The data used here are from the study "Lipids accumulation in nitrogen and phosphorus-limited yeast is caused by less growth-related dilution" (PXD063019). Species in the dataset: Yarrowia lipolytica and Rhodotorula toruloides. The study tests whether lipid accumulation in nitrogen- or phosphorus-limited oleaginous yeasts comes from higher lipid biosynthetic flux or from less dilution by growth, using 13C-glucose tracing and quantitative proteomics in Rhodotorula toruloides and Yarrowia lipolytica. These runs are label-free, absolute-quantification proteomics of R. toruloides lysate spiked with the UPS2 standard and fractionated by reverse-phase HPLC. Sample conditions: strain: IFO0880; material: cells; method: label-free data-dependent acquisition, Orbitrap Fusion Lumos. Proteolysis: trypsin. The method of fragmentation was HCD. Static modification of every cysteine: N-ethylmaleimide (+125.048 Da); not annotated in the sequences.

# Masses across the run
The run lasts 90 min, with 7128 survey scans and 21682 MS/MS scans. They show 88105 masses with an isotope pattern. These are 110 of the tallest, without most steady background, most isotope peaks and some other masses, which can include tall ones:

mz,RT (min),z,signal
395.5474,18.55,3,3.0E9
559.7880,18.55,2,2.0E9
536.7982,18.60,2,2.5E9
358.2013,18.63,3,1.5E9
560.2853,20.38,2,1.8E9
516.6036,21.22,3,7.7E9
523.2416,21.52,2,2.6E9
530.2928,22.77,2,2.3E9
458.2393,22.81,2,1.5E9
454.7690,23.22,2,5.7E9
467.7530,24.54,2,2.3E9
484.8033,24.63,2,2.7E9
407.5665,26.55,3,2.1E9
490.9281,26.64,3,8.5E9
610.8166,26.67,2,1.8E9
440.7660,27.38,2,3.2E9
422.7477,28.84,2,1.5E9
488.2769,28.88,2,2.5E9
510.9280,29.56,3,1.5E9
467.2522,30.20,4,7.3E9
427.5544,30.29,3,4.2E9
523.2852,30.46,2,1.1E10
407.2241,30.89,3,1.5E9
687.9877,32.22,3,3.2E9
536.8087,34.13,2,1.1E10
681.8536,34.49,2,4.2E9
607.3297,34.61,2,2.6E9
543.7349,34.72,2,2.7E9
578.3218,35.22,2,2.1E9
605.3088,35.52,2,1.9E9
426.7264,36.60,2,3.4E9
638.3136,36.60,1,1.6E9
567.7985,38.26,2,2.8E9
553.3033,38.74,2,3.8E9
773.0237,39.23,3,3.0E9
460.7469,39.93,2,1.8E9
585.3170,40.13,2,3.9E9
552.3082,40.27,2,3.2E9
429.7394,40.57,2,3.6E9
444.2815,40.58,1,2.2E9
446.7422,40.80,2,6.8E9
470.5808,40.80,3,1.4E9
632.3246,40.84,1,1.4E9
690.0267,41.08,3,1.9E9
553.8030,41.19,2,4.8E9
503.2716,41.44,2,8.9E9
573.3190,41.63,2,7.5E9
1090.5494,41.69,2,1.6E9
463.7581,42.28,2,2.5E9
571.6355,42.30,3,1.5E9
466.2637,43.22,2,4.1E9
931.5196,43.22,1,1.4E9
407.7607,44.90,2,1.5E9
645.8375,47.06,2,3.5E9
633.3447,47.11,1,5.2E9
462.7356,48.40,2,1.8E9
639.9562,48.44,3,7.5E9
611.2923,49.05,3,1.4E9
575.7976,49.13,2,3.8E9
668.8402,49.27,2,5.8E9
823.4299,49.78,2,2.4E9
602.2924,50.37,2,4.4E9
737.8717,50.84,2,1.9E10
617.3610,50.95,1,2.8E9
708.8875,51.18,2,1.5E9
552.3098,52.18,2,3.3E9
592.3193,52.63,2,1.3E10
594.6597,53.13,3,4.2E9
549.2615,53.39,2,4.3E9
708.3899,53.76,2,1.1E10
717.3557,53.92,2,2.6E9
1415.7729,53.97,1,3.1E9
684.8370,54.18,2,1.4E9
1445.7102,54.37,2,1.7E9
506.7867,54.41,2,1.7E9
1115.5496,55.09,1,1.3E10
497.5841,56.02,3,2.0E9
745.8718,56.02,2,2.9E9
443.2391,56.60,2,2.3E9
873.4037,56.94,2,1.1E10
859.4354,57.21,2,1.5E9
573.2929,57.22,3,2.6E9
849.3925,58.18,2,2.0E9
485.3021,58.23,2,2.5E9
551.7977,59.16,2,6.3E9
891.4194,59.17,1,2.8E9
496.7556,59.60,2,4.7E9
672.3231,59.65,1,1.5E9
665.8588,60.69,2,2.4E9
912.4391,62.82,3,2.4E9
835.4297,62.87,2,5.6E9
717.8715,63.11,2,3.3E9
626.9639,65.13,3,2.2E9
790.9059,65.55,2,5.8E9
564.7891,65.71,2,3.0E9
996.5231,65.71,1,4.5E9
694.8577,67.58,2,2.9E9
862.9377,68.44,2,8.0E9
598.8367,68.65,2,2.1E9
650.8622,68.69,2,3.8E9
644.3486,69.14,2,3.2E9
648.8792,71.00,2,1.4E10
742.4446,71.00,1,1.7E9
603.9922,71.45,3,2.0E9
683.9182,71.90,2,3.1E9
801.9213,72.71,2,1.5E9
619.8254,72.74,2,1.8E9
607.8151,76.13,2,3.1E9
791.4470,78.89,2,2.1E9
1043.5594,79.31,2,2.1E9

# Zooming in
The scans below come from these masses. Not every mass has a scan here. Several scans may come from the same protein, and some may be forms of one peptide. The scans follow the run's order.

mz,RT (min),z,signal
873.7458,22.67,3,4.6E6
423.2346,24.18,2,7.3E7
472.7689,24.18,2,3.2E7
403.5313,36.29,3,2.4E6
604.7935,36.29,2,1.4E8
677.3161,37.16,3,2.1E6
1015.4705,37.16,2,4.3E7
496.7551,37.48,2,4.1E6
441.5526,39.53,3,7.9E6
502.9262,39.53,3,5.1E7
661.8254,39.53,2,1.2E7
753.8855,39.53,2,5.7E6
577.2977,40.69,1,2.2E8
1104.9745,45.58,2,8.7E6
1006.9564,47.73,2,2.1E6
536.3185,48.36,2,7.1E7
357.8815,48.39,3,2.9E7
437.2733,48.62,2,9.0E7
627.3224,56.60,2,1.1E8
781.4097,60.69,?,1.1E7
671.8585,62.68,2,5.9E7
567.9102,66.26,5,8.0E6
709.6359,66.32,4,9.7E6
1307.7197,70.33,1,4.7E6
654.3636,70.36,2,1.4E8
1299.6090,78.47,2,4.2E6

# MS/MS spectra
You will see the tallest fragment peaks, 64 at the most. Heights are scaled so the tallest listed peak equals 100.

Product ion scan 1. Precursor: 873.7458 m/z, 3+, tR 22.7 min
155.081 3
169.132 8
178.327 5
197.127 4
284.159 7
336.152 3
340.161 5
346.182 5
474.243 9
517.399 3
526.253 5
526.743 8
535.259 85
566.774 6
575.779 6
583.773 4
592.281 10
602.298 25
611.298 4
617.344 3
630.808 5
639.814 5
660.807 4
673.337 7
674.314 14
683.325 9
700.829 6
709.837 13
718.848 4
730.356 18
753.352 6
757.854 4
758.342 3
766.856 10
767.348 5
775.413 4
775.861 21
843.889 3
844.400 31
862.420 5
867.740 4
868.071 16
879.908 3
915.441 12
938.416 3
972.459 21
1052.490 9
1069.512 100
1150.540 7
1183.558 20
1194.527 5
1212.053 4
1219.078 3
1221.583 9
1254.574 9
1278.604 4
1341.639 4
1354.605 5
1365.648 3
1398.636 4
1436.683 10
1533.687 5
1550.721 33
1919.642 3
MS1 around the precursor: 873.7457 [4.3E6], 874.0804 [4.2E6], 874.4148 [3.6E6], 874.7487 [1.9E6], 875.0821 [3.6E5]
What each peak is:
m/z 346.182: y3 +NGR
m/z 474.243: y5 +GA
m/z 602.298: y7 +GA
m/z 673.337: y8 +A
m/z 730.356: y9 +G
m/z 844.400: y10 +N
m/z 915.441: y11 +A
m/z 972.459: y12 +G
m/z 1069.512: y13 +P
m/z 535.259: y13++
m/z 1183.558: y14 +N
m/z 592.281: y14++
m/z 1254.574: y15 +A
m/z 1341.639: y16 +S
m/z 1398.636: y17 +G
m/z 1212.053: y29++
m/z 197.127: b2 +PV
m/z 284.159: b3 +S
m/z 617.344: b6 +PVH
m/z 775.413: b8 +SA
m/z 1150.540: b13
m/z 575.779: b13++
m/z 1221.583: b14 +A
m/z 611.298: b14++
m/z 1278.604: b15 +G
m/z 639.814: b15++
m/z 1365.648: b16 +S
m/z 683.325: b16++
m/z 1436.683: b17 +A
m/z 718.848: b17++
m/z 1550.721: b18 +N
m/z 775.861: b18++
m/z 1194.527: b29++
m/z 1052.490: y13-NH3
m/z 526.743: y13-NH3++
m/z 583.773: y14-NH3++
m/z 566.774: b13-H2O++
m/z 630.808: b15-H2O++
m/z 674.314: b16-H2O++
m/z 709.837: b17-H2O++
m/z 1533.687: b18-NH3
m/z 766.856: b18-H2O++
m/z 767.348: b18-NH3++
m/z 843.889: b20-H2O++
m/z 879.908: b21-NH3++
m/z 169.132: a2
m/z 867.740: p-H2O+++
m/z 868.071: p-NH3+++
m/z 155.081: int(PG)
m/z 340.161: int(ANPG)
Sequence: PVSPVHSASGSGSAGSANPGANGAGAGANGR
Confidence: confident, 99%

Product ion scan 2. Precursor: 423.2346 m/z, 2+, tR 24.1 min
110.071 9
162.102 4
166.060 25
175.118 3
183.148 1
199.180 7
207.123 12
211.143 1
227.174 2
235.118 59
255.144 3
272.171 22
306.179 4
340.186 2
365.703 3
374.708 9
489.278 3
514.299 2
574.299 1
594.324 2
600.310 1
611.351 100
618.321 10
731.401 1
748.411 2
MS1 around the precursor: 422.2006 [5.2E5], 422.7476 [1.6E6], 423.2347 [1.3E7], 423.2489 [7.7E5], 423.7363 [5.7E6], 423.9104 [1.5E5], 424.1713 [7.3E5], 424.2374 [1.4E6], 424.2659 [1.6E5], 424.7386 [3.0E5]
What each peak is:
m/z 175.118: y1 +R
m/z 272.171: y2 +P
m/z 514.299: y4 +LE
m/z 611.351: y5 +P
m/z 306.179: y5++
m/z 748.411: y6 +H
m/z 374.708: y6++
m/z 235.118: b2 +PH
m/z 574.299: b5 +PLE
m/z 255.144: y2-NH3
m/z 594.324: y5-NH3
m/z 365.703: y6-H2O++
m/z 207.123: a2
m/z 183.148: int(PL-CO)
m/z 211.143: int(PL)
m/z 340.186: int(PLE)
m/z 110.071: immonium H
Sequence: PHPLEPR
Confidence: confident, 98%

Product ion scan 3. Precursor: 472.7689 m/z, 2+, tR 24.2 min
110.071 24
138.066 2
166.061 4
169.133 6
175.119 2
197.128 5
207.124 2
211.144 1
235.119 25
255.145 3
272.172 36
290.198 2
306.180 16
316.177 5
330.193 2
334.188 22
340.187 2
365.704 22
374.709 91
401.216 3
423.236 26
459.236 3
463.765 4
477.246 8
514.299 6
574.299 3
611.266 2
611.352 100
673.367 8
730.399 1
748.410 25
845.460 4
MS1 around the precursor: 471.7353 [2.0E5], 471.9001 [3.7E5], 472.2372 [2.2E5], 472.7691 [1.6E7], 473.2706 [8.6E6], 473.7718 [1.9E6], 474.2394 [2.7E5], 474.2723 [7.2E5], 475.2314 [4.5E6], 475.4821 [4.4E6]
Relative to scan 2, the neutral mass is about 99.07 Da heavier. The two peak together, so the shorter may have broken off the longer in the ion source. The peaks in common include that scan's y1, y2, y4, y5, y5++, y6 and y6++. Moved by the same mass: scan 2's b2 to 334.188 (b3 here), b5 to 673.367 (b6 here).
What each peak is:
m/z 175.119: y1 +R
m/z 272.172: y2 +P
m/z 401.216: y3 +E
m/z 514.299: y4 +L
m/z 611.352: y5 +P
m/z 306.180: y5++
m/z 748.410: y6 +H
m/z 374.709: y6++
m/z 845.460: y7 +P
m/z 423.236: y7++
m/z 197.128: b2 +VP
m/z 334.188: b3 +H
m/z 673.367: b6 +PLE
m/z 255.145: y2-NH3
m/z 730.399: y6-H2O
m/z 365.704: y6-H2O++
m/z 316.177: b3-H2O
m/z 169.133: a2
m/z 463.765: p-H2O++
m/z 207.124: int(PH-CO)
m/z 211.144: int(PL)
m/z 235.119: int(PH)
m/z 340.187: int(PLE)
m/z 477.246: int(HPLE)
m/z 574.299: int(PHPLE)
m/z 110.071: immonium H
Sequence: VPHPLEPR
Confidence: confident, 99%

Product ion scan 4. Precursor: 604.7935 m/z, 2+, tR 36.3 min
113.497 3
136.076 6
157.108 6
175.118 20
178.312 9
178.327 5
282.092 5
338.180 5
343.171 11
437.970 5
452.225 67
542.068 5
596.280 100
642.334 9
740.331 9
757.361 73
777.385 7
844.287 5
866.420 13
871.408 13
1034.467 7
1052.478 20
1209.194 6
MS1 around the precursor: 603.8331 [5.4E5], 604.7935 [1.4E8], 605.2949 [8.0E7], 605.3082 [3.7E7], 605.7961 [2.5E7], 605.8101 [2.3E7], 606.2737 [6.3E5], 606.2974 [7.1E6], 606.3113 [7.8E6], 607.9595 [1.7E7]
What each peak is:
m/z 175.118: y1 +R
m/z 338.180: y2 +Y
m/z 452.225: y3 +N
m/z 866.420: y6 +WID
m/z 1052.478: y8 +GE
m/z 343.171: b3 +RGE
m/z 642.334: b5 +WI
m/z 757.361: b6 +D
m/z 871.408: b7 +N
m/z 1034.467: b8 +Y
m/z 157.108: y1-H2O
m/z 740.331: b6-NH3
m/z 596.280: p-NH3++
m/z 136.076: immonium Y
Sequence: RGEWIDNYR
Confidence: confident, 99%

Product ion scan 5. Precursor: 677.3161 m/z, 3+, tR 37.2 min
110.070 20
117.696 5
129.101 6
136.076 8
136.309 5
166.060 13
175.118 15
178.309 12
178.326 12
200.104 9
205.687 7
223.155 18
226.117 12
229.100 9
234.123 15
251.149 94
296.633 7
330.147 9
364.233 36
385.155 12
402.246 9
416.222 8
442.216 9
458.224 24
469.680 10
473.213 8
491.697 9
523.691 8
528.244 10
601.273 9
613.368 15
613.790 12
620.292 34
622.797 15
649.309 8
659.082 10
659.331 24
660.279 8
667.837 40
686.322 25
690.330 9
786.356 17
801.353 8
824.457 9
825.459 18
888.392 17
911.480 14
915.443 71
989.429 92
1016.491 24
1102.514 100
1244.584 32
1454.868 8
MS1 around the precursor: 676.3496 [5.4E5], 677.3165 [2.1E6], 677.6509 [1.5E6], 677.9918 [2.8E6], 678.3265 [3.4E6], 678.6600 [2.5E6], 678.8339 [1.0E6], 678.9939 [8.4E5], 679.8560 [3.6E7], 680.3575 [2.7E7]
What each peak is:
m/z 175.118: y1 +R
m/z 690.330: y5
m/z 915.443: y7 +PQ
m/z 458.224: y7++
m/z 1016.491: y8 +T
m/z 1244.584: y10 +PM
m/z 622.797: y10++
m/z 200.104: b2 +QA
m/z 473.213: b5 +MAA
m/z 601.273: b6 +Q
m/z 786.356: b8 +GQ
m/z 801.353: y6-NH3
m/z 613.790: y10-H2O++
m/z 385.155: b4-NH3
m/z 330.147: int(PMT)
Sequence: QAMAAQGQPMTPQQMQQR
Confidence: fairly confident, 90%

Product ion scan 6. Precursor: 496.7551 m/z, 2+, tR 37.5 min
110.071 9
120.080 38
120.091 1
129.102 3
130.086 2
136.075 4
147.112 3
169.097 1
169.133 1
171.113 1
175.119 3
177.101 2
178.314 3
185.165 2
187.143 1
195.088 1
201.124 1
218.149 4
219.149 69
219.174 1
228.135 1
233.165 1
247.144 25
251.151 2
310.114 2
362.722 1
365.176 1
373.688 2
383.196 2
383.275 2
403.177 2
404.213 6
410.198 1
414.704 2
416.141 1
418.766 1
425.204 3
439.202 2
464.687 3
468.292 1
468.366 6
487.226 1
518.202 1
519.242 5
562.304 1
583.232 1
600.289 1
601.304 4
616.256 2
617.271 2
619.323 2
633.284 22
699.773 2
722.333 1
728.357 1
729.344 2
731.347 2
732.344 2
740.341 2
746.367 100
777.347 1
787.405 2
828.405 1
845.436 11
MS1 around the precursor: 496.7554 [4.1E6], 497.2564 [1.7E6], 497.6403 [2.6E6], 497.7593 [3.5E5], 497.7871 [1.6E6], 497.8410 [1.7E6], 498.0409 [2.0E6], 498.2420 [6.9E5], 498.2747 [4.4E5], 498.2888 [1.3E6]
What each peak is:
m/z 147.112: y1 +K
m/z 218.149: y2 +A
m/z 404.213: y4 +GE
m/z 519.242: y5 +D
m/z 633.284: y6 +N
m/z 746.367: y7 +L
m/z 373.688: y7++
m/z 845.436: y8 +V
m/z 247.144: b2 +FV
m/z 129.102: y1-H2O
m/z 130.086: y1-NH3
m/z 201.124: y2-NH3
m/z 616.256: y6-NH3
m/z 728.357: y7-H2O
m/z 729.344: y7-NH3
m/z 365.176: y7-NH3++
m/z 414.704: y8-NH3++
m/z 219.149: a2
m/z 228.135: int(LN)
m/z 416.141: int(NDGE)
m/z 120.080: immonium F
Sequence: FVLNDGEAK
Confidence: confident, 99%

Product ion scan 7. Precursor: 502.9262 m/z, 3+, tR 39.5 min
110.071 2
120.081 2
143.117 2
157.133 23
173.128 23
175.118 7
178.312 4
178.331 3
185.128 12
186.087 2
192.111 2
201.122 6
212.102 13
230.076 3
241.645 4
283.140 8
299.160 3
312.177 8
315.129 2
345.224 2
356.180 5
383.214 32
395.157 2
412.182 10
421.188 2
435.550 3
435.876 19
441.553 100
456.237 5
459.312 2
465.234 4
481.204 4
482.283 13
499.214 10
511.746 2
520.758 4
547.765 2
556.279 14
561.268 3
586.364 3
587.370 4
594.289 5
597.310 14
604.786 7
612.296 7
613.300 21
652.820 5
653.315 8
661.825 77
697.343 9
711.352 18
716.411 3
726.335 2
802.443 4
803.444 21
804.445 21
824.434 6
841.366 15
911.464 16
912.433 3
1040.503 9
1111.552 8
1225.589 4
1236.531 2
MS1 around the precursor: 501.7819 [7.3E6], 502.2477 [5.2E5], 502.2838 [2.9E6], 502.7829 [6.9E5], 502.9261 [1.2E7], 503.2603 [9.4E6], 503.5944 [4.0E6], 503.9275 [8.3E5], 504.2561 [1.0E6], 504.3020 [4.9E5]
What each peak is:
m/z 175.118: y1 +R
m/z 312.177: y2 +H
m/z 383.214: y3 +A
m/z 192.111: y3++
m/z 482.283: y4 +V
m/z 241.645: y4++
m/z 597.310: y5 +D
m/z 299.160: y5++
m/z 711.352: y6 +N
m/z 356.180: y6++
m/z 824.434: y7 +L
m/z 911.464: y8 +S
m/z 456.237: y8++
m/z 1040.503: y9 +E
m/z 520.758: y9++
m/z 1111.552: y10 +A
m/z 556.279: y10++
m/z 1225.589: y11 +N
m/z 613.300: y11++
m/z 661.825: y12++ +P
m/z 441.553: y12+++
m/z 697.343: y13++ +A
m/z 465.234: y13+++
m/z 185.128: b2 +LA
m/z 547.765: y10-NH3++
m/z 604.786: y11-NH3++
m/z 652.820: y12-H2O++
m/z 653.315: y12-NH3++
m/z 157.133: a2
m/z 173.128: int(SL-CO)
m/z 186.087: int(NA)
m/z 201.122: int(SL)
m/z 212.102: int(PN)
m/z 230.076: int(ND)
m/z 283.140: int(APN)
m/z 315.129: int(NAE)
m/z 412.182: int(PNAE)
m/z 499.214: int(PNAES)
m/z 612.296: int(PNAESL)
m/z 110.071: immonium H
Sequence: LAPNAESLNDVAHR
Confidence: confident, 99%

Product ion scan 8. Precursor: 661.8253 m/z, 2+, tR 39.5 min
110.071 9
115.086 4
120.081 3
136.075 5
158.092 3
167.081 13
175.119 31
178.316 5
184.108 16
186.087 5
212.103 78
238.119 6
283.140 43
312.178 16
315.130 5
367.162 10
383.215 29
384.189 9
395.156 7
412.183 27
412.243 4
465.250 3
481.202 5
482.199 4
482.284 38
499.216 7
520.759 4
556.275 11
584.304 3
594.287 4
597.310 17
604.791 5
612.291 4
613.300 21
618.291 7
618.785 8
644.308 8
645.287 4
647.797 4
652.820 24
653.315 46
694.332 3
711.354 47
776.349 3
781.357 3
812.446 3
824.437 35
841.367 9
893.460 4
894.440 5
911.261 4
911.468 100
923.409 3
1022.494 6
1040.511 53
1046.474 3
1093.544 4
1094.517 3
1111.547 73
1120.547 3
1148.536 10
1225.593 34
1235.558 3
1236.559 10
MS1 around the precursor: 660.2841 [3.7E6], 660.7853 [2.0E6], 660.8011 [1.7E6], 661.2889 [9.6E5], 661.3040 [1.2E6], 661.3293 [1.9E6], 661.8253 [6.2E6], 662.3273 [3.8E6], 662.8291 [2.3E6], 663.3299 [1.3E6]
Against scan 7, the neutral mass is about 184.12 Da lighter. The two peak together, so the shorter may have broken off the longer in the ion source. Shared peaks include that scan's y7, y8, y9, y9++, y10, y10++, y11 and y11++.
What each peak is:
m/z 175.119: y1 +R
m/z 312.178: y2 +H
m/z 383.215: y3 +A
m/z 482.284: y4 +V
m/z 597.310: y5 +D
m/z 711.354: y6 +N
m/z 824.437: y7 +L
m/z 911.468: y8 +S
m/z 1040.511: y9 +E
m/z 520.759: y9++
m/z 1111.547: y10 +A
m/z 556.275: y10++
m/z 1225.593: y11 +N
m/z 613.300: y11++
m/z 212.103: b2 +PN
m/z 283.140: b3 +A
m/z 412.183: b4 +E
m/z 499.216: b5 +S
m/z 841.367: b8 +LND
m/z 1148.536: b11 +VAH
m/z 158.092: y1-NH3
m/z 694.332: y6-NH3
m/z 893.460: y8-H2O
m/z 894.440: y8-NH3
m/z 1022.494: y9-H2O
m/z 1093.544: y10-H2O
m/z 1094.517: y10-NH3
m/z 604.791: y11-NH3++
m/z 395.156: b4-NH3
m/z 481.202: b5-H2O
m/z 594.287: b6-H2O
m/z 923.409: b9-NH3
m/z 184.108: a2
m/z 384.189: a4
m/z 652.820: p-H2O++
m/z 653.315: p-NH3++
m/z 186.087: int(NA)
m/z 315.130: int(NAE)
m/z 110.071: immonium H
Sequence: PNAESLNDVAHR
Confidence: confident, 99%

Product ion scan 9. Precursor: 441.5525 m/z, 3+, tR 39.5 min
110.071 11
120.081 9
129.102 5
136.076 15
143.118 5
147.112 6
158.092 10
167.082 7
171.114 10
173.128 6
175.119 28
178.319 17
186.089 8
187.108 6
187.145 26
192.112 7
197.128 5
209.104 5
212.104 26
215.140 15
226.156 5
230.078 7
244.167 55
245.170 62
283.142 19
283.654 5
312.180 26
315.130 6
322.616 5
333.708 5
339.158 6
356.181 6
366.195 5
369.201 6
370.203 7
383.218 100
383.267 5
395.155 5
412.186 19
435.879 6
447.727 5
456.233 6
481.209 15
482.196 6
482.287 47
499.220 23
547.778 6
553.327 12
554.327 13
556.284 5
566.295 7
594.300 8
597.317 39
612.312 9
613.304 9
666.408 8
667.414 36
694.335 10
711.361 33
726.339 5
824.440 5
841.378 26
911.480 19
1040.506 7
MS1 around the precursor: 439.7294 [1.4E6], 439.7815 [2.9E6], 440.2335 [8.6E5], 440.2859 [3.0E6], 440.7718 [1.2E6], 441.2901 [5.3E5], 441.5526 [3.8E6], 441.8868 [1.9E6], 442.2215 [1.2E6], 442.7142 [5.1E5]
Same neutral mass as scan 8, at another charge and at about the same time. Shared peaks include scan 8's y4, y5, y6, y7, y8, y9, y10++ and y11++.
What each peak is:
m/z 175.119: y1 +R
m/z 312.180: y2 +H
m/z 383.218: y3 +A
m/z 192.112: y3++
m/z 482.287: y4 +V
m/z 597.317: y5 +D
m/z 711.361: y6 +N
m/z 356.181: y6++
m/z 824.440: y7 +L
m/z 911.480: y8 +S
m/z 456.233: y8++
m/z 1040.506: y9 +E
m/z 556.284: y10++ +A
m/z 613.304: y11++ +N
m/z 212.104: b2 +PN
m/z 283.142: b3 +A
m/z 412.186: b4 +E
m/z 499.220: b5 +S
m/z 612.312: b6 +L
m/z 726.339: b7 +N
m/z 841.378: b8 +D
m/z 158.092: y1-NH3
m/z 366.195: y3-NH3
m/z 694.335: y6-NH3
m/z 447.727: y8-NH3++
m/z 547.778: y10-NH3++
m/z 395.155: b4-NH3
m/z 481.209: b5-H2O
m/z 482.196: b5-NH3
m/z 594.300: b6-H2O
m/z 435.879: p-NH3+++
m/z 143.118: int(VA-CO)
m/z 171.114: int(VA)
m/z 186.089: int(NA)
m/z 209.104: int(AH)
m/z 230.078: int(ND)
m/z 315.130: int(NAE)
m/z 110.071: immonium H
Sequence: PNAESLNDVAHR
Confidence: confident, 99%

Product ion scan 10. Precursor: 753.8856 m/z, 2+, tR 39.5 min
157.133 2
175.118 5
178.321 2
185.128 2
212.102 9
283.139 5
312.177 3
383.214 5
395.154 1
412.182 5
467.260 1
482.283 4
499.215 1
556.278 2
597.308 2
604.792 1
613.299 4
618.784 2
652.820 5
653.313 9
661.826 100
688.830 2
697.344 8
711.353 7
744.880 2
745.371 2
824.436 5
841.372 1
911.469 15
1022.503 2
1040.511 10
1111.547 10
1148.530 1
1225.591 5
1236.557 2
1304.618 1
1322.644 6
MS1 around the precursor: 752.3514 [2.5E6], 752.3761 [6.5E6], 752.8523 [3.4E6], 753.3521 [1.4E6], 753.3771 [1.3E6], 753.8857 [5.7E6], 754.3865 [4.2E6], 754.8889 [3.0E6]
Same neutral mass as scan 7, in a different charge state and at about the same time. The peaks in common include scan 7's y8, y9, y10, y10++, y11, y11++, y12++ and y13++.
What each peak is:
m/z 175.118: y1 +R
m/z 312.177: y2 +H
m/z 383.214: y3 +A
m/z 482.283: y4 +V
m/z 597.308: y5 +D
m/z 711.353: y6 +N
m/z 824.436: y7 +L
m/z 911.469: y8 +S
m/z 1040.511: y9 +E
m/z 1111.547: y10 +A
m/z 556.278: y10++
m/z 1225.591: y11 +N
m/z 613.299: y11++
m/z 1322.644: y12 +P
m/z 661.826: y12++
m/z 697.344: y13++ +A
m/z 185.128: b2 +LA
m/z 467.260: b5 +PNA
m/z 1022.503: y9-H2O
m/z 604.792: y11-NH3++
m/z 652.820: y12-H2O++
m/z 653.313: y12-NH3++
m/z 688.830: y13-NH3++
m/z 157.133: a2
m/z 744.880: p-H2O++
m/z 745.371: p-NH3++
m/z 212.102: int(PN)
m/z 283.139: int(APN)
m/z 412.182: int(PNAE)
m/z 499.215: int(PNAES)
Sequence: LAPNAESLNDVAHR
Confidence: confident, 99%

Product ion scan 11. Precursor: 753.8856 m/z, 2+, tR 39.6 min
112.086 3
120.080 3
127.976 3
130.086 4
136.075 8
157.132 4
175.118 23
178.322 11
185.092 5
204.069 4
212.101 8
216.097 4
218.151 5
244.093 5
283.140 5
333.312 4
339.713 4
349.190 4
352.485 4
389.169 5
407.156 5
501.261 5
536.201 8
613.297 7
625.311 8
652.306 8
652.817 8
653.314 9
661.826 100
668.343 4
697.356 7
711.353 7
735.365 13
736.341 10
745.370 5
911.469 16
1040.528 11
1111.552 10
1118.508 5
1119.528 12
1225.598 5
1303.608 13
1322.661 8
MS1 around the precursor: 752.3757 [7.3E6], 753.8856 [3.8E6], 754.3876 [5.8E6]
Same precursor as scan 10 and at about the same time. The peaks in common include scan 10's y8, y9, y10, y11, y11++, y12, y12++ and y13++.
What each peak is:
m/z 175.118: y1 +R
m/z 711.353: y6
m/z 911.469: y8 +SL
m/z 1040.528: y9 +E
m/z 1111.552: y10 +A
m/z 1225.598: y11 +N
m/z 613.297: y11++
m/z 1322.661: y12 +P
m/z 661.826: y12++
m/z 697.356: y13++ +A
m/z 652.817: y12-H2O++
m/z 653.314: y12-NH3++
m/z 157.132: a2
m/z 745.370: p-NH3++
m/z 212.101: int(PN)
m/z 283.140: int(APN)
m/z 112.086: immonium R-NH3
Sequence: LAPNAESLNDVAHR
Confidence: confident, 99%

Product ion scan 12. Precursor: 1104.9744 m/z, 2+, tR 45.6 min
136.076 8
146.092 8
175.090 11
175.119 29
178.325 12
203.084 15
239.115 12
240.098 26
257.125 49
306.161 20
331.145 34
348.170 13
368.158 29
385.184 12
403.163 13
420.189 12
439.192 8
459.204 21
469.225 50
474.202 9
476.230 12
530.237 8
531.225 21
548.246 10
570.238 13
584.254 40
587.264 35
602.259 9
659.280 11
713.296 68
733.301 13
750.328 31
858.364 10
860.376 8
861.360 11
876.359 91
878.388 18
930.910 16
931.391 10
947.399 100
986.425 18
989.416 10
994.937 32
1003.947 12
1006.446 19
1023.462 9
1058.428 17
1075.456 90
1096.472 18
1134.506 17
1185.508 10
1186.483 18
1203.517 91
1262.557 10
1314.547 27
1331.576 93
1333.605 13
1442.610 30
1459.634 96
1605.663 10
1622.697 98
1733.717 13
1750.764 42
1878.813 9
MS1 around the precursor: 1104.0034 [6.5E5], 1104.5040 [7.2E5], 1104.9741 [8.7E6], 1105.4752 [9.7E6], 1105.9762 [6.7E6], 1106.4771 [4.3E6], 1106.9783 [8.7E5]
What each peak is:
m/z 175.119: y1 +R
m/z 306.161: y2 +M
m/z 469.225: y3 +Y
m/z 584.254: y4 +D
m/z 713.296: y5 +E
m/z 876.359: y6 +Y
m/z 947.399: y7 +A
m/z 1075.456: y8 +Q
m/z 1203.517: y9 +Q
m/z 602.259: y9++
m/z 1331.576: y10 +Q
m/z 1459.634: y11 +Q
m/z 1622.697: y12 +Y
m/z 1750.764: y13 +Q
m/z 1878.813: y14 +Q
m/z 1003.947: y15++ +Q
m/z 203.084: b2 +AM
m/z 331.145: b3 +Q
m/z 459.204: b4 +Q
m/z 587.264: b5 +Q
m/z 750.328: b6 +Y
m/z 878.388: b7 +Q
m/z 1006.446: b8 +Q
m/z 1134.506: b9 +Q
m/z 1262.557: b10 +Q
m/z 1333.605: b11 +A
m/z 1058.428: y8-NH3
m/z 1185.508: y9-H2O
m/z 1186.483: y9-NH3
m/z 1314.547: y10-NH3
m/z 1442.610: y11-NH3
m/z 1605.663: y12-NH3
m/z 1733.717: y13-NH3
m/z 930.910: y14-H2O++
m/z 931.391: y14-NH3++
m/z 994.937: y15-H2O++
m/z 570.238: b5-NH3
m/z 733.301: b6-NH3
m/z 860.376: b7-H2O
m/z 861.360: b7-NH3
m/z 989.416: b8-NH3
m/z 175.090: a2
m/z 1096.472: p-NH3++
m/z 257.125: int(QQ)
m/z 385.184: int(QQQ)
m/z 420.189: int(QQY)
m/z 548.246: int(QQQY)
m/z 136.076: immonium Y
Sequence: AMQQQYQQQQAYEDYMR
Confidence: confident, 99%

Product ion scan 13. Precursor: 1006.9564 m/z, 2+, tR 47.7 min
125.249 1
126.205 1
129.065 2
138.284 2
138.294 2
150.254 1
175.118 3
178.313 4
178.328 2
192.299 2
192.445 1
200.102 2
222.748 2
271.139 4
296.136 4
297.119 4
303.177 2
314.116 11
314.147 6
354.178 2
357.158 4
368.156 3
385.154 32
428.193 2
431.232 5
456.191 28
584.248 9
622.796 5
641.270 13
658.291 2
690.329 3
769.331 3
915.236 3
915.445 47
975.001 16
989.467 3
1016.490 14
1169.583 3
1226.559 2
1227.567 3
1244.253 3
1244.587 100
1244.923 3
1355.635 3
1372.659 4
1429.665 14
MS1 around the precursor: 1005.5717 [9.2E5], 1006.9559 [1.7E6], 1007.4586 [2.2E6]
Relative to scan 5, the neutral mass is about 17.03 Da lighter. Recurring here: that scan's y1, y5, y7, y8, y10 and y10++. Shifted by that mass: that scan's b5 to 456.191, b6 to 584.248, b8 to 769.331.
What each peak is:
m/z 175.118: y1 +R
m/z 303.177: y2 +Q
m/z 431.232: y3 +Q
m/z 690.329: y5 +QM
m/z 915.445: y7 +PQ
m/z 1016.490: y8 +T
m/z 1244.587: y10 +PM
m/z 622.796: y10++
m/z 1429.665: y12 +GQ
m/z 314.116: b3 +(-17.03)-QAM
m/z 385.154: b4 +A
m/z 456.191: b5 +A
m/z 584.248: b6 +Q
m/z 641.270: b7 +G
m/z 769.331: b8 +Q
m/z 1227.567: y10-NH3
m/z 357.158: a4
m/z 428.193: a5
m/z 200.102: int(AQ)
m/z 271.139: int(AAQ)
m/z 314.147: int(QGQ)
m/z 354.178: int(PQQ)
Sequence: (-17.03)-QAMAAQGQPMTPQQMQQR
Confidence: confident, 99%

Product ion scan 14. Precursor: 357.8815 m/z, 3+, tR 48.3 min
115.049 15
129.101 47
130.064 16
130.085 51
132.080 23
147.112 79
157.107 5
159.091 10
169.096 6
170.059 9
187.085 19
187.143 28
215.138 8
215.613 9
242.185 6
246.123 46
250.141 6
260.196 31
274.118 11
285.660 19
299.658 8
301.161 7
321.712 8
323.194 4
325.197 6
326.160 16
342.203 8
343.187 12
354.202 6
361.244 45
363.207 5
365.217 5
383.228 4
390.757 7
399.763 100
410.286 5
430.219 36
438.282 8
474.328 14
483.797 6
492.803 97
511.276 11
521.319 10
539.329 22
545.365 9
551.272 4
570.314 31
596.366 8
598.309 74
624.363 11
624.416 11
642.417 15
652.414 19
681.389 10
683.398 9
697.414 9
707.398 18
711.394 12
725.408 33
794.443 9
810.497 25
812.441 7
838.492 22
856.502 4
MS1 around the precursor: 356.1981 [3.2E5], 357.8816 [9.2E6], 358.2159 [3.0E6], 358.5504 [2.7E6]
What each peak is:
m/z 147.112: y1 +K
m/z 260.196: y2 +L
m/z 361.244: y3 +T
m/z 474.328: y4 +I
m/z 545.365: y5 +A
m/z 642.417: y6 +P
m/z 321.712: y6++
m/z 399.763: y7++ +R
m/z 492.803: y8++ +W
m/z 274.118: b2 +SW
m/z 430.219: b3 +R
m/z 215.613: b3++
m/z 598.309: b5 +PA
m/z 299.658: b5++
m/z 711.394: b6 +I
m/z 812.441: b7 +T
m/z 129.101: y1-H2O
m/z 130.085: y1-NH3
m/z 242.185: y2-H2O
m/z 390.757: y7-H2O++
m/z 483.797: y8-H2O++
m/z 246.123: a2
m/z 570.314: a5
m/z 683.398: a6
m/z 169.096: int(PA)
m/z 187.143: int(IT-CO)
m/z 215.138: int(IT)
m/z 325.197: int(RPA)
m/z 343.187: int(WR)
m/z 383.228: int(PAIT)
m/z 438.282: int(RPAI)
m/z 511.276: int(WRPA)
m/z 159.091: immonium W
Sequence: SWRPAITLK
Confidence: confident, 99%

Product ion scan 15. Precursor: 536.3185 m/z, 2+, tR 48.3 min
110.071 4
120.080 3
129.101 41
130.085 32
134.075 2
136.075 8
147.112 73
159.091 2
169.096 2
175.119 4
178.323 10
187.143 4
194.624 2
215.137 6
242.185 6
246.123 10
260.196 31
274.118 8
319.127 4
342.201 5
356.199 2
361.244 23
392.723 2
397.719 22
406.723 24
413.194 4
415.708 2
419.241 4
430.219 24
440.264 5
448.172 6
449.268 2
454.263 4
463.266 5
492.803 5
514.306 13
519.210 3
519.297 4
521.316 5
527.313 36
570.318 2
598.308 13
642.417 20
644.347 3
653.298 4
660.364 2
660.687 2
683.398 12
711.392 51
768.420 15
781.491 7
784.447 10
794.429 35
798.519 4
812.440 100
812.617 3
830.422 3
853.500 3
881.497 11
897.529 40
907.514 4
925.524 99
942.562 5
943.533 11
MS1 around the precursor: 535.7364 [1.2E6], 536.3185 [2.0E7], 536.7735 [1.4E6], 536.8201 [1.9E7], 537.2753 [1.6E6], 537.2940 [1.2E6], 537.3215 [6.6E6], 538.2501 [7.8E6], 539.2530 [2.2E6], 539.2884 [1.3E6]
The same neutral mass as scan 14, in a different charge state and at about the same time. Recurring here: that scan's b5, b6, b7, y1, y2, y3, y6 and y8++.
What each peak is:
m/z 147.112: y1 +K
m/z 260.196: y2 +L
m/z 361.244: y3 +T
m/z 642.417: y6 +PAI
m/z 798.519: y7 +R
m/z 492.803: y8++ +W
m/z 274.118: b2 +SW
m/z 430.219: b3 +R
m/z 598.308: b5 +PA
m/z 711.392: b6 +I
m/z 356.199: b6++
m/z 812.440: b7 +T
m/z 406.723: b7++
m/z 925.524: b8 +L
m/z 463.266: b8++
m/z 129.101: y1-H2O
m/z 130.085: y1-NH3
m/z 242.185: y2-H2O
m/z 781.491: y7-NH3
m/z 413.194: b3-NH3
m/z 794.429: b7-H2O
m/z 397.719: b7-H2O++
m/z 907.514: b8-H2O
m/z 454.263: b8-H2O++
m/z 246.123: a2
m/z 570.318: a5
m/z 683.398: a6
m/z 784.447: a7
m/z 897.529: a8
m/z 527.313: p-H2O++
m/z 169.096: int(PA)
m/z 187.143: int(IT-CO)
m/z 215.137: int(IT)
m/z 159.091: immonium W
Sequence: SWRPAITLK
Confidence: confident, 99%

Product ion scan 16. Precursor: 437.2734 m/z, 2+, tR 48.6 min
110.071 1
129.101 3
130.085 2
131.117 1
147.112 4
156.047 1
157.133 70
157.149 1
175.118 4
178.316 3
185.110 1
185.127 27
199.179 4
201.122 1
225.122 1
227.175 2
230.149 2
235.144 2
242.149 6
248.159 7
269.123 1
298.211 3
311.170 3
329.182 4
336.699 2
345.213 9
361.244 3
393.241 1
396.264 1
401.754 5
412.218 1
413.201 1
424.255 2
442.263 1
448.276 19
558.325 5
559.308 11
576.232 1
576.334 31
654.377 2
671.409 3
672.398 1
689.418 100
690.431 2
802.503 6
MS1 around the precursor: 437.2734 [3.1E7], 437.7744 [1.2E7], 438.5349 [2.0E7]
What each peak is:
m/z 147.112: y1 +K
m/z 248.159: y2 +T
m/z 361.244: y3 +L
m/z 448.276: y4 +S
m/z 576.334: y5 +Q
m/z 689.418: y6 +L
m/z 345.213: y6++
m/z 802.503: y7 +L
m/z 401.754: y7++
m/z 185.127: b2 +AL
m/z 298.211: b3 +L
m/z 129.101: y1-H2O
m/z 130.085: y1-NH3
m/z 230.149: y2-H2O
m/z 558.325: y5-H2O
m/z 559.308: y5-NH3
m/z 671.409: y6-H2O
m/z 672.398: y6-NH3
m/z 336.699: y6-NH3++
m/z 393.241: y7-NH3++
m/z 157.133: a2
m/z 199.179: int(LL-CO)
m/z 201.122: int(SL)
m/z 227.175: int(LL)
m/z 242.149: int(LQ)
m/z 311.170: int(LQS-H2O)
m/z 329.182: int(LQS)
m/z 442.263: int(LLQS)
Sequence: ALLQSLTK
Confidence: confident, 99%

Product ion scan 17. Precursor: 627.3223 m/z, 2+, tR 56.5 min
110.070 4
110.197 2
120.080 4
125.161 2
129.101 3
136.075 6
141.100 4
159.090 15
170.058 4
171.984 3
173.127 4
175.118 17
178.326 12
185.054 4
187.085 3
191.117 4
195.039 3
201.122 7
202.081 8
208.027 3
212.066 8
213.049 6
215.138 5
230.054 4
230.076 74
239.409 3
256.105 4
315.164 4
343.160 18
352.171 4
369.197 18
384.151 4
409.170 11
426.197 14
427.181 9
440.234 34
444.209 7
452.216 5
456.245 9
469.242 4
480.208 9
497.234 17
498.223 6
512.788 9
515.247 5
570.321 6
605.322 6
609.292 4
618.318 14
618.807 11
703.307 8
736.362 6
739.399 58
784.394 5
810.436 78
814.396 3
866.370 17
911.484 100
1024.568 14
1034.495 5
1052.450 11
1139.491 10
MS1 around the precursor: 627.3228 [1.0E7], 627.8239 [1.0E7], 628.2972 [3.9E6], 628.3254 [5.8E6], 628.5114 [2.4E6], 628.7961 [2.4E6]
What each peak is:
m/z 175.118: y1 +R
m/z 369.197: y3 +GH
m/z 440.234: y4 +A
m/z 739.399: y6 +LW
m/z 810.436: y7 +A
m/z 911.484: y8 +T
m/z 456.245: y8++
m/z 1024.568: y9 +L
m/z 512.788: y9++
m/z 230.076: b2 +DN
m/z 343.160: b3 +L
m/z 444.209: b4 +T
m/z 515.247: b5 +A
m/z 352.171: y3-NH3
m/z 609.292: y5-NH3
m/z 212.066: b2-H2O
m/z 213.049: b2-NH3
m/z 426.197: b4-H2O
m/z 427.181: b4-NH3
m/z 497.234: b5-H2O
m/z 498.223: b5-NH3
m/z 202.081: a2
m/z 315.164: a3
m/z 618.318: p-H2O++
m/z 618.807: p-NH3++
m/z 215.138: int(LT)
m/z 110.070: immonium H
m/z 159.090: immonium W
Sequence: DNLTALWAGHR
Confidence: confident, 99%

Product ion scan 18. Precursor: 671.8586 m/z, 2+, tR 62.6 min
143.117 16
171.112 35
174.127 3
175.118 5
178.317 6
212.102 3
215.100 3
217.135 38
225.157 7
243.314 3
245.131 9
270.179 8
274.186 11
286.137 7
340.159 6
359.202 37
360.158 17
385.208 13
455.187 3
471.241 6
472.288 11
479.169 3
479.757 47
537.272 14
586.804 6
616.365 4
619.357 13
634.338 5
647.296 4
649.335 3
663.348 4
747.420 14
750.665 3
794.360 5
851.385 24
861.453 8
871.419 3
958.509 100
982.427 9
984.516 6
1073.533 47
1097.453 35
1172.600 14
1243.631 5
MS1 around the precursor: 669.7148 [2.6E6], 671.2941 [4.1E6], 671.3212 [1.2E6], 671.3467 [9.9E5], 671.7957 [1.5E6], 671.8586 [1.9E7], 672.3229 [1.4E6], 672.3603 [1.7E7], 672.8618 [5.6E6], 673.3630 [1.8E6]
What each peak is:
m/z 175.118: y1 +R
m/z 359.202: y3 +PS
m/z 472.288: y4 +L
m/z 619.357: y5 +F
m/z 747.420: y6 +Q
m/z 861.453: y7 +N
m/z 958.509: y8 +P
m/z 479.757: y8++
m/z 1073.533: y9 +D
m/z 537.272: y9++
m/z 1172.600: y10 +V
m/z 586.804: y10++
m/z 1243.631: y11 +A
m/z 171.112: b2 +VA
m/z 270.179: b3 +V
m/z 385.208: b4 +D
m/z 871.419: b8
m/z 984.516: b9 +L
m/z 471.241: y8-NH3++
m/z 143.117: a2
m/z 663.348: p-NH3++
m/z 212.102: int(PN)
m/z 215.100: int(VD)
m/z 286.137: int(AVD)
m/z 340.159: int(PNQ)
m/z 455.187: int(DPNQ)
Sequence: VAVDPNQFLPSR
Confidence: confident, 99%
Apparently also in the isolation window: MIDMGFEEDVR (2+), giving b2 245.131, y2 274.186, b3 360.158, y5 647.296, y6 794.360, y7 851.385, y8 982.427, y9 1097.453

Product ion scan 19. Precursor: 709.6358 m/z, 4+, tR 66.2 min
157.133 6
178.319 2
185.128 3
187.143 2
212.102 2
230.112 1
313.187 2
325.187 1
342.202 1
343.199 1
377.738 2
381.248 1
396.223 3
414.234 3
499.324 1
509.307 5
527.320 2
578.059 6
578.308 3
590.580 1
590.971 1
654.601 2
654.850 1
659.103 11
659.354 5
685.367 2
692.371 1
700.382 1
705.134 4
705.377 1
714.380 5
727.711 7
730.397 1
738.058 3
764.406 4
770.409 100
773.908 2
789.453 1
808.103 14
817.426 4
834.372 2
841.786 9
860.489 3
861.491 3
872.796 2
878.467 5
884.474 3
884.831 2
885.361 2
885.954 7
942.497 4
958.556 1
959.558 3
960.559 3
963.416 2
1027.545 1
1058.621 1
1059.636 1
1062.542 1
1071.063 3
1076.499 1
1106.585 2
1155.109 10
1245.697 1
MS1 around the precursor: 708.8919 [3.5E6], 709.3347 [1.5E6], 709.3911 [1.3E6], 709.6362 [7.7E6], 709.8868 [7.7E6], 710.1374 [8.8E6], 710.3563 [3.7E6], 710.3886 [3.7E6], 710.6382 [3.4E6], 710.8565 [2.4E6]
What each peak is:
m/z 377.738: y6++
m/z 692.371: y11++
m/z 773.908: y12++ +Y
m/z 817.426: y13++ +S
m/z 885.954: y14++ +H
m/z 590.971: y14+++
m/z 942.497: y15++ +L
m/z 1027.545: y17++ +GL
m/z 685.367: y17+++
m/z 1071.063: y18++ +S
m/z 714.380: y18+++
m/z 1106.585: y19++ +A
m/z 738.058: y19+++
m/z 1155.109: y20++ +P
m/z 808.103: y21+++ +L
m/z 841.786: y22+++ +T
m/z 884.474: y23+++ +Q
m/z 185.128: b2 +AL
m/z 313.187: b3 +Q
m/z 414.234: b4 +T
m/z 527.320: b5 +L
m/z 770.409: b15++
m/z 1062.542: y18-NH3++
m/z 396.223: b4-H2O
m/z 509.307: b5-H2O
m/z 157.133: a2
m/z 499.324: a5
m/z 705.134: p-H2O++++
m/z 705.377: p-NH3++++
m/z 212.102: int(QT-H2O)
m/z 230.112: int(QT)
m/z 325.187: int(LQT-H2O)
m/z 343.199: int(LQT)
Sequence: ALQTLPASGLLHSYSVWQEPRPTRK
Confidence: confident, 99%

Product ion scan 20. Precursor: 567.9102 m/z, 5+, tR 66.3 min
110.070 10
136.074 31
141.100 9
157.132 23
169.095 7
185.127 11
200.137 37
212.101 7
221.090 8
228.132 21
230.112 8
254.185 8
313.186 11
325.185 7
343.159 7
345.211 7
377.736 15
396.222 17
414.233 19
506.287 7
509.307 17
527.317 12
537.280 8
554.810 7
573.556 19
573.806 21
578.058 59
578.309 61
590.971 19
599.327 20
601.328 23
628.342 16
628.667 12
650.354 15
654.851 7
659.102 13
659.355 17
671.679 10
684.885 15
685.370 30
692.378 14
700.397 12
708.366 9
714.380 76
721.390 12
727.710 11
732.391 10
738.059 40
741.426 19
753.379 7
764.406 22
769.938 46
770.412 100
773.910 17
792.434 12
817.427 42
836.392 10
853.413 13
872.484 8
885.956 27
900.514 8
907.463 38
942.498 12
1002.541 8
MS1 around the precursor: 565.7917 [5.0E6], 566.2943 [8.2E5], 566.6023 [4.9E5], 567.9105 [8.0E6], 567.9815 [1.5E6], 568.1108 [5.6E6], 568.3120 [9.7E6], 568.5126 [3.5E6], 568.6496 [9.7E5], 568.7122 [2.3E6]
The same neutral mass as scan 19, in a different charge state and at about the same time. Recurring here: that scan's y12++, y13++, y14++, y14+++, y15++, y17+++, y18+++ and y19+++.
What each peak is:
m/z 377.736: y6++
m/z 506.287: y8++ +QE
m/z 599.327: y9++ +W
m/z 692.378: y11++ +SV
m/z 773.910: y12++ +Y
m/z 817.427: y13++ +S
m/z 885.956: y14++ +H
m/z 590.971: y14+++
m/z 942.498: y15++ +L
m/z 628.667: y15+++
m/z 685.370: y17+++ +GL
m/z 714.380: y18+++ +S
m/z 738.059: y19+++ +A
m/z 185.127: b2 +AL
m/z 313.186: b3 +Q
m/z 414.233: b4 +T
m/z 527.317: b5 +L
m/z 770.412: b15++
m/z 396.222: b4-H2O
m/z 509.307: b5-H2O
m/z 157.132: a2
m/z 141.100: int(PA-CO)
m/z 169.095: int(PA)
m/z 212.101: int(QT-H2O)
m/z 230.112: int(QT)
m/z 110.070: immonium H
m/z 136.074: immonium Y
Sequence: ALQTLPASGLLHSYSVWQEPRPTRK
Confidence: confident, 99%
Apparently also in the isolation window: YGLIFHASLVGQAPTK (3+), giving b2 221.090, y3 345.211, y6 601.328, y7 700.397, y9 900.514, b9 1002.541

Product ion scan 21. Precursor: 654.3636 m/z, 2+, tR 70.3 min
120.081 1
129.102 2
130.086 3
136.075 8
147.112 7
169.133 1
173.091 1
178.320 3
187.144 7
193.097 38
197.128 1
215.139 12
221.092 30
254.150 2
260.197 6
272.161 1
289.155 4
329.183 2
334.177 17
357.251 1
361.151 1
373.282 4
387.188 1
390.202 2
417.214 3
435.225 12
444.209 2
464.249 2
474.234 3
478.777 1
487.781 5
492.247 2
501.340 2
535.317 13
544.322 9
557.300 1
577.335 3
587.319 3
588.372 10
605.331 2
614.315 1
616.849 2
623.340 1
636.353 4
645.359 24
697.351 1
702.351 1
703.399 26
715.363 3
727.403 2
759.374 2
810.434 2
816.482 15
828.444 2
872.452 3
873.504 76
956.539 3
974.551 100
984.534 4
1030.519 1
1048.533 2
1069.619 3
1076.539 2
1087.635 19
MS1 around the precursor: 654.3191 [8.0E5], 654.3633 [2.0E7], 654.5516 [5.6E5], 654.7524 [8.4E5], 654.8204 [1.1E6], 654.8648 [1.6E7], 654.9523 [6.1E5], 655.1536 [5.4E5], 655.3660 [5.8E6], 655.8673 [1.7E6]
What each peak is:
m/z 147.112: y1 +K
m/z 260.197: y2 +L
m/z 373.282: y3 +L
m/z 501.340: y4 +Q
m/z 588.372: y5 +S
m/z 703.399: y6 +D
m/z 816.482: y7 +L
m/z 873.504: y8 +G
m/z 974.551: y9 +T
m/z 487.781: y9++
m/z 1087.635: y10 +L
m/z 544.322: y10++
m/z 221.092: b2 +GY
m/z 334.177: b3 +L
m/z 435.225: b4 +T
m/z 492.247: b5 +G
m/z 605.331: b6 +L
m/z 1048.533: b10
m/z 129.102: y1-H2O
m/z 130.086: y1-NH3
m/z 956.539: y9-H2O
m/z 478.777: y9-H2O++
m/z 1069.619: y10-H2O
m/z 535.317: y10-H2O++
m/z 616.849: y11-H2O++
m/z 417.214: b4-H2O
m/z 474.234: b5-H2O
m/z 587.319: b6-H2O
m/z 702.351: b7-H2O
m/z 1030.519: b10-H2O
m/z 193.097: a2
m/z 464.249: a5
m/z 577.335: a6
m/z 645.359: p-H2O++
m/z 187.144: int(LT-CO)
m/z 197.128: int(LT-H2O)
m/z 215.139: int(LT)
m/z 254.150: int(LTG-H2O)
m/z 272.161: int(LTG)
m/z 329.183: int(SQL)
m/z 387.188: int(TGLD)
m/z 444.209: int(LDSQ)
m/z 136.075: immonium Y
Sequence: GYLTGLDSQLLK
Confidence: confident, 99%

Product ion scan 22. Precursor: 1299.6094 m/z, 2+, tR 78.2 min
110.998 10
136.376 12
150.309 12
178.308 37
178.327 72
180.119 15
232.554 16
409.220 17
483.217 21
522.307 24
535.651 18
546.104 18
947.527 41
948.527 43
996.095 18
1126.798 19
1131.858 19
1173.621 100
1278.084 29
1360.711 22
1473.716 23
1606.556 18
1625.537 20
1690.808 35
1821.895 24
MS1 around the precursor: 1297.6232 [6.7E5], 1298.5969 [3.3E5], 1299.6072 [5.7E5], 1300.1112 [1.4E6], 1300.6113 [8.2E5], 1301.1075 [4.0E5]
What each peak is:
m/z 409.220: y3 +YAR
m/z 522.307: y4 +L
m/z 947.527: y8
m/z 1173.621: y10 +PE
m/z 948.527: y8 isotope
Sequence: ASTATSATSMTDGGWPEPQSLLYAR
Confidence: tentative, 60%

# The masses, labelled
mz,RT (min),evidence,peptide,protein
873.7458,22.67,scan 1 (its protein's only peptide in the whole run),PVSPVHSASGSGSAGSANPGANGAGAGANGR,START domain-containing protein (A0A2T0AFL1) (rests on one peptide)
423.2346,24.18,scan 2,PHPLEPR,DNA-directed RNA polymerase II (A0A0K3CST6)
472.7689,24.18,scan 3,VPHPLEPR,DNA-directed RNA polymerase II (A0A0K3CST6)
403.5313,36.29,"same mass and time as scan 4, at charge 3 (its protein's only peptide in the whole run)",RGEWIDNYR,Nucleolar protein 9 (A0A0K3CAQ7) (rests on one peptide)
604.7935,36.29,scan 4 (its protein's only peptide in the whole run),RGEWIDNYR,Nucleolar protein 9 (A0A0K3CAQ7) (rests on one peptide)
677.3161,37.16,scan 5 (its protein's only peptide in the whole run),QAMAAQGQPMTPQQMQQR,DNA helicase (A0A0K3C8U2) (rests on one peptide)
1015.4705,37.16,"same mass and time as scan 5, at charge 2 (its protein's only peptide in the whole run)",QAMAAQGQPMTPQQMQQR,DNA helicase (A0A0K3C8U2) (rests on one peptide)
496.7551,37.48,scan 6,FVLNDGEAK,DNA-directed RNA polymerase II (A0A0K3CST6)
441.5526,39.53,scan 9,PNAESLNDVAHR,Phosphoglycerate mutase (A0A2S9ZYD9)
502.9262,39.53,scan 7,LAPNAESLNDVAHR,Phosphoglycerate mutase (A0A2S9ZYD9)
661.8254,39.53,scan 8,PNAESLNDVAHR,Phosphoglycerate mutase (A0A2S9ZYD9)
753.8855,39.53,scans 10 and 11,LAPNAESLNDVAHR,Phosphoglycerate mutase (A0A2S9ZYD9)
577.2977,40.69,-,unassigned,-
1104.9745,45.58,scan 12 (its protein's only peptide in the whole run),AMQQQYQQQQAYEDYMR,ENTH domain-containing protein (A0A2T0AFR9) (rests on one peptide)
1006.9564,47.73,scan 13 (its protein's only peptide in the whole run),(-17.03)-QAMAAQGQPMTPQQMQQR,DNA helicase (A0A0K3C8U2) (rests on one peptide)
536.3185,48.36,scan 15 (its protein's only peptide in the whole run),SWRPAITLK,SUMO-conjugating enzyme UBC9 (A0A511K933) (rests on one peptide)
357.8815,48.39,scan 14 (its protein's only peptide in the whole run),SWRPAITLK,SUMO-conjugating enzyme UBC9 (A0A511K933) (rests on one peptide)
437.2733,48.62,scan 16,ALLQSLTK,"PRP1 splicing factor, N-terminal-domain containing protein (A0A0K3CMW4)"
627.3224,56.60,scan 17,DNLTALWAGHR,Phosphoglycerate mutase (A0A2S9ZYD9)
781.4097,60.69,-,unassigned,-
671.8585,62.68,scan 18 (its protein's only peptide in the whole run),VAVDPNQFLPSR,Pheromone-processing carboxypeptidase KEX1 (A0A511KP58) (rests on one peptide)
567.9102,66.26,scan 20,ALQTLPASGLLHSYSVWQEPRPTRK,"PRP1 splicing factor, N-terminal-domain containing protein (A0A0K3CMW4)"
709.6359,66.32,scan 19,ALQTLPASGLLHSYSVWQEPRPTRK,"PRP1 splicing factor, N-terminal-domain containing protein (A0A0K3CMW4)"
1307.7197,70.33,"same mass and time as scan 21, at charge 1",GYLTGLDSQLLK,"PRP1 splicing factor, N-terminal-domain containing protein (A0A0K3CMW4)"
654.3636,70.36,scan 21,GYLTGLDSQLLK,"PRP1 splicing factor, N-terminal-domain containing protein (A0A0K3CMW4)"
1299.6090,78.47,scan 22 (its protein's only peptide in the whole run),ASTATSATSMTDGGWPEPQSLLYAR (uncertain),"BY PROTMAP: gi|472587746|gb|EMS25242.1| zinc finger, RING-type domain containing protein [Rhodosporidium toruloides NP11] gi|647398806|emb|CDR43040.1| RHTO0S07e07118g1_1 [Rhodosporidium toruloides] (A0A0K3CHL8), if the peptide is right (rests on one peptide)"

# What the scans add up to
- Scans 2, 3 and 6: 3 peptides of DNA-directed RNA polymerase II (FGENESH: predicted gene_18.107, A0A0K3CST6). These scans cover residues 10-18 and 63-70 of its 130 residues.
- Scans 7, 8, 9, 10, 11 and 17: 3 peptides of Phosphoglycerate mutase (AAT19DRAFT_10898, A0A2S9ZYD9). These scans cover residues 102-112 and 205-218 of its 453 residues.
- Scans 16, 19, 20 and 21: 3 peptides of PRP1 splicing factor, N-terminal-domain containing protein (FGENESH: predicted gene_11.152, A0A0K3CMW4). These scans cover residues 237-248, 261-268 and 770-794 of its 906 residues.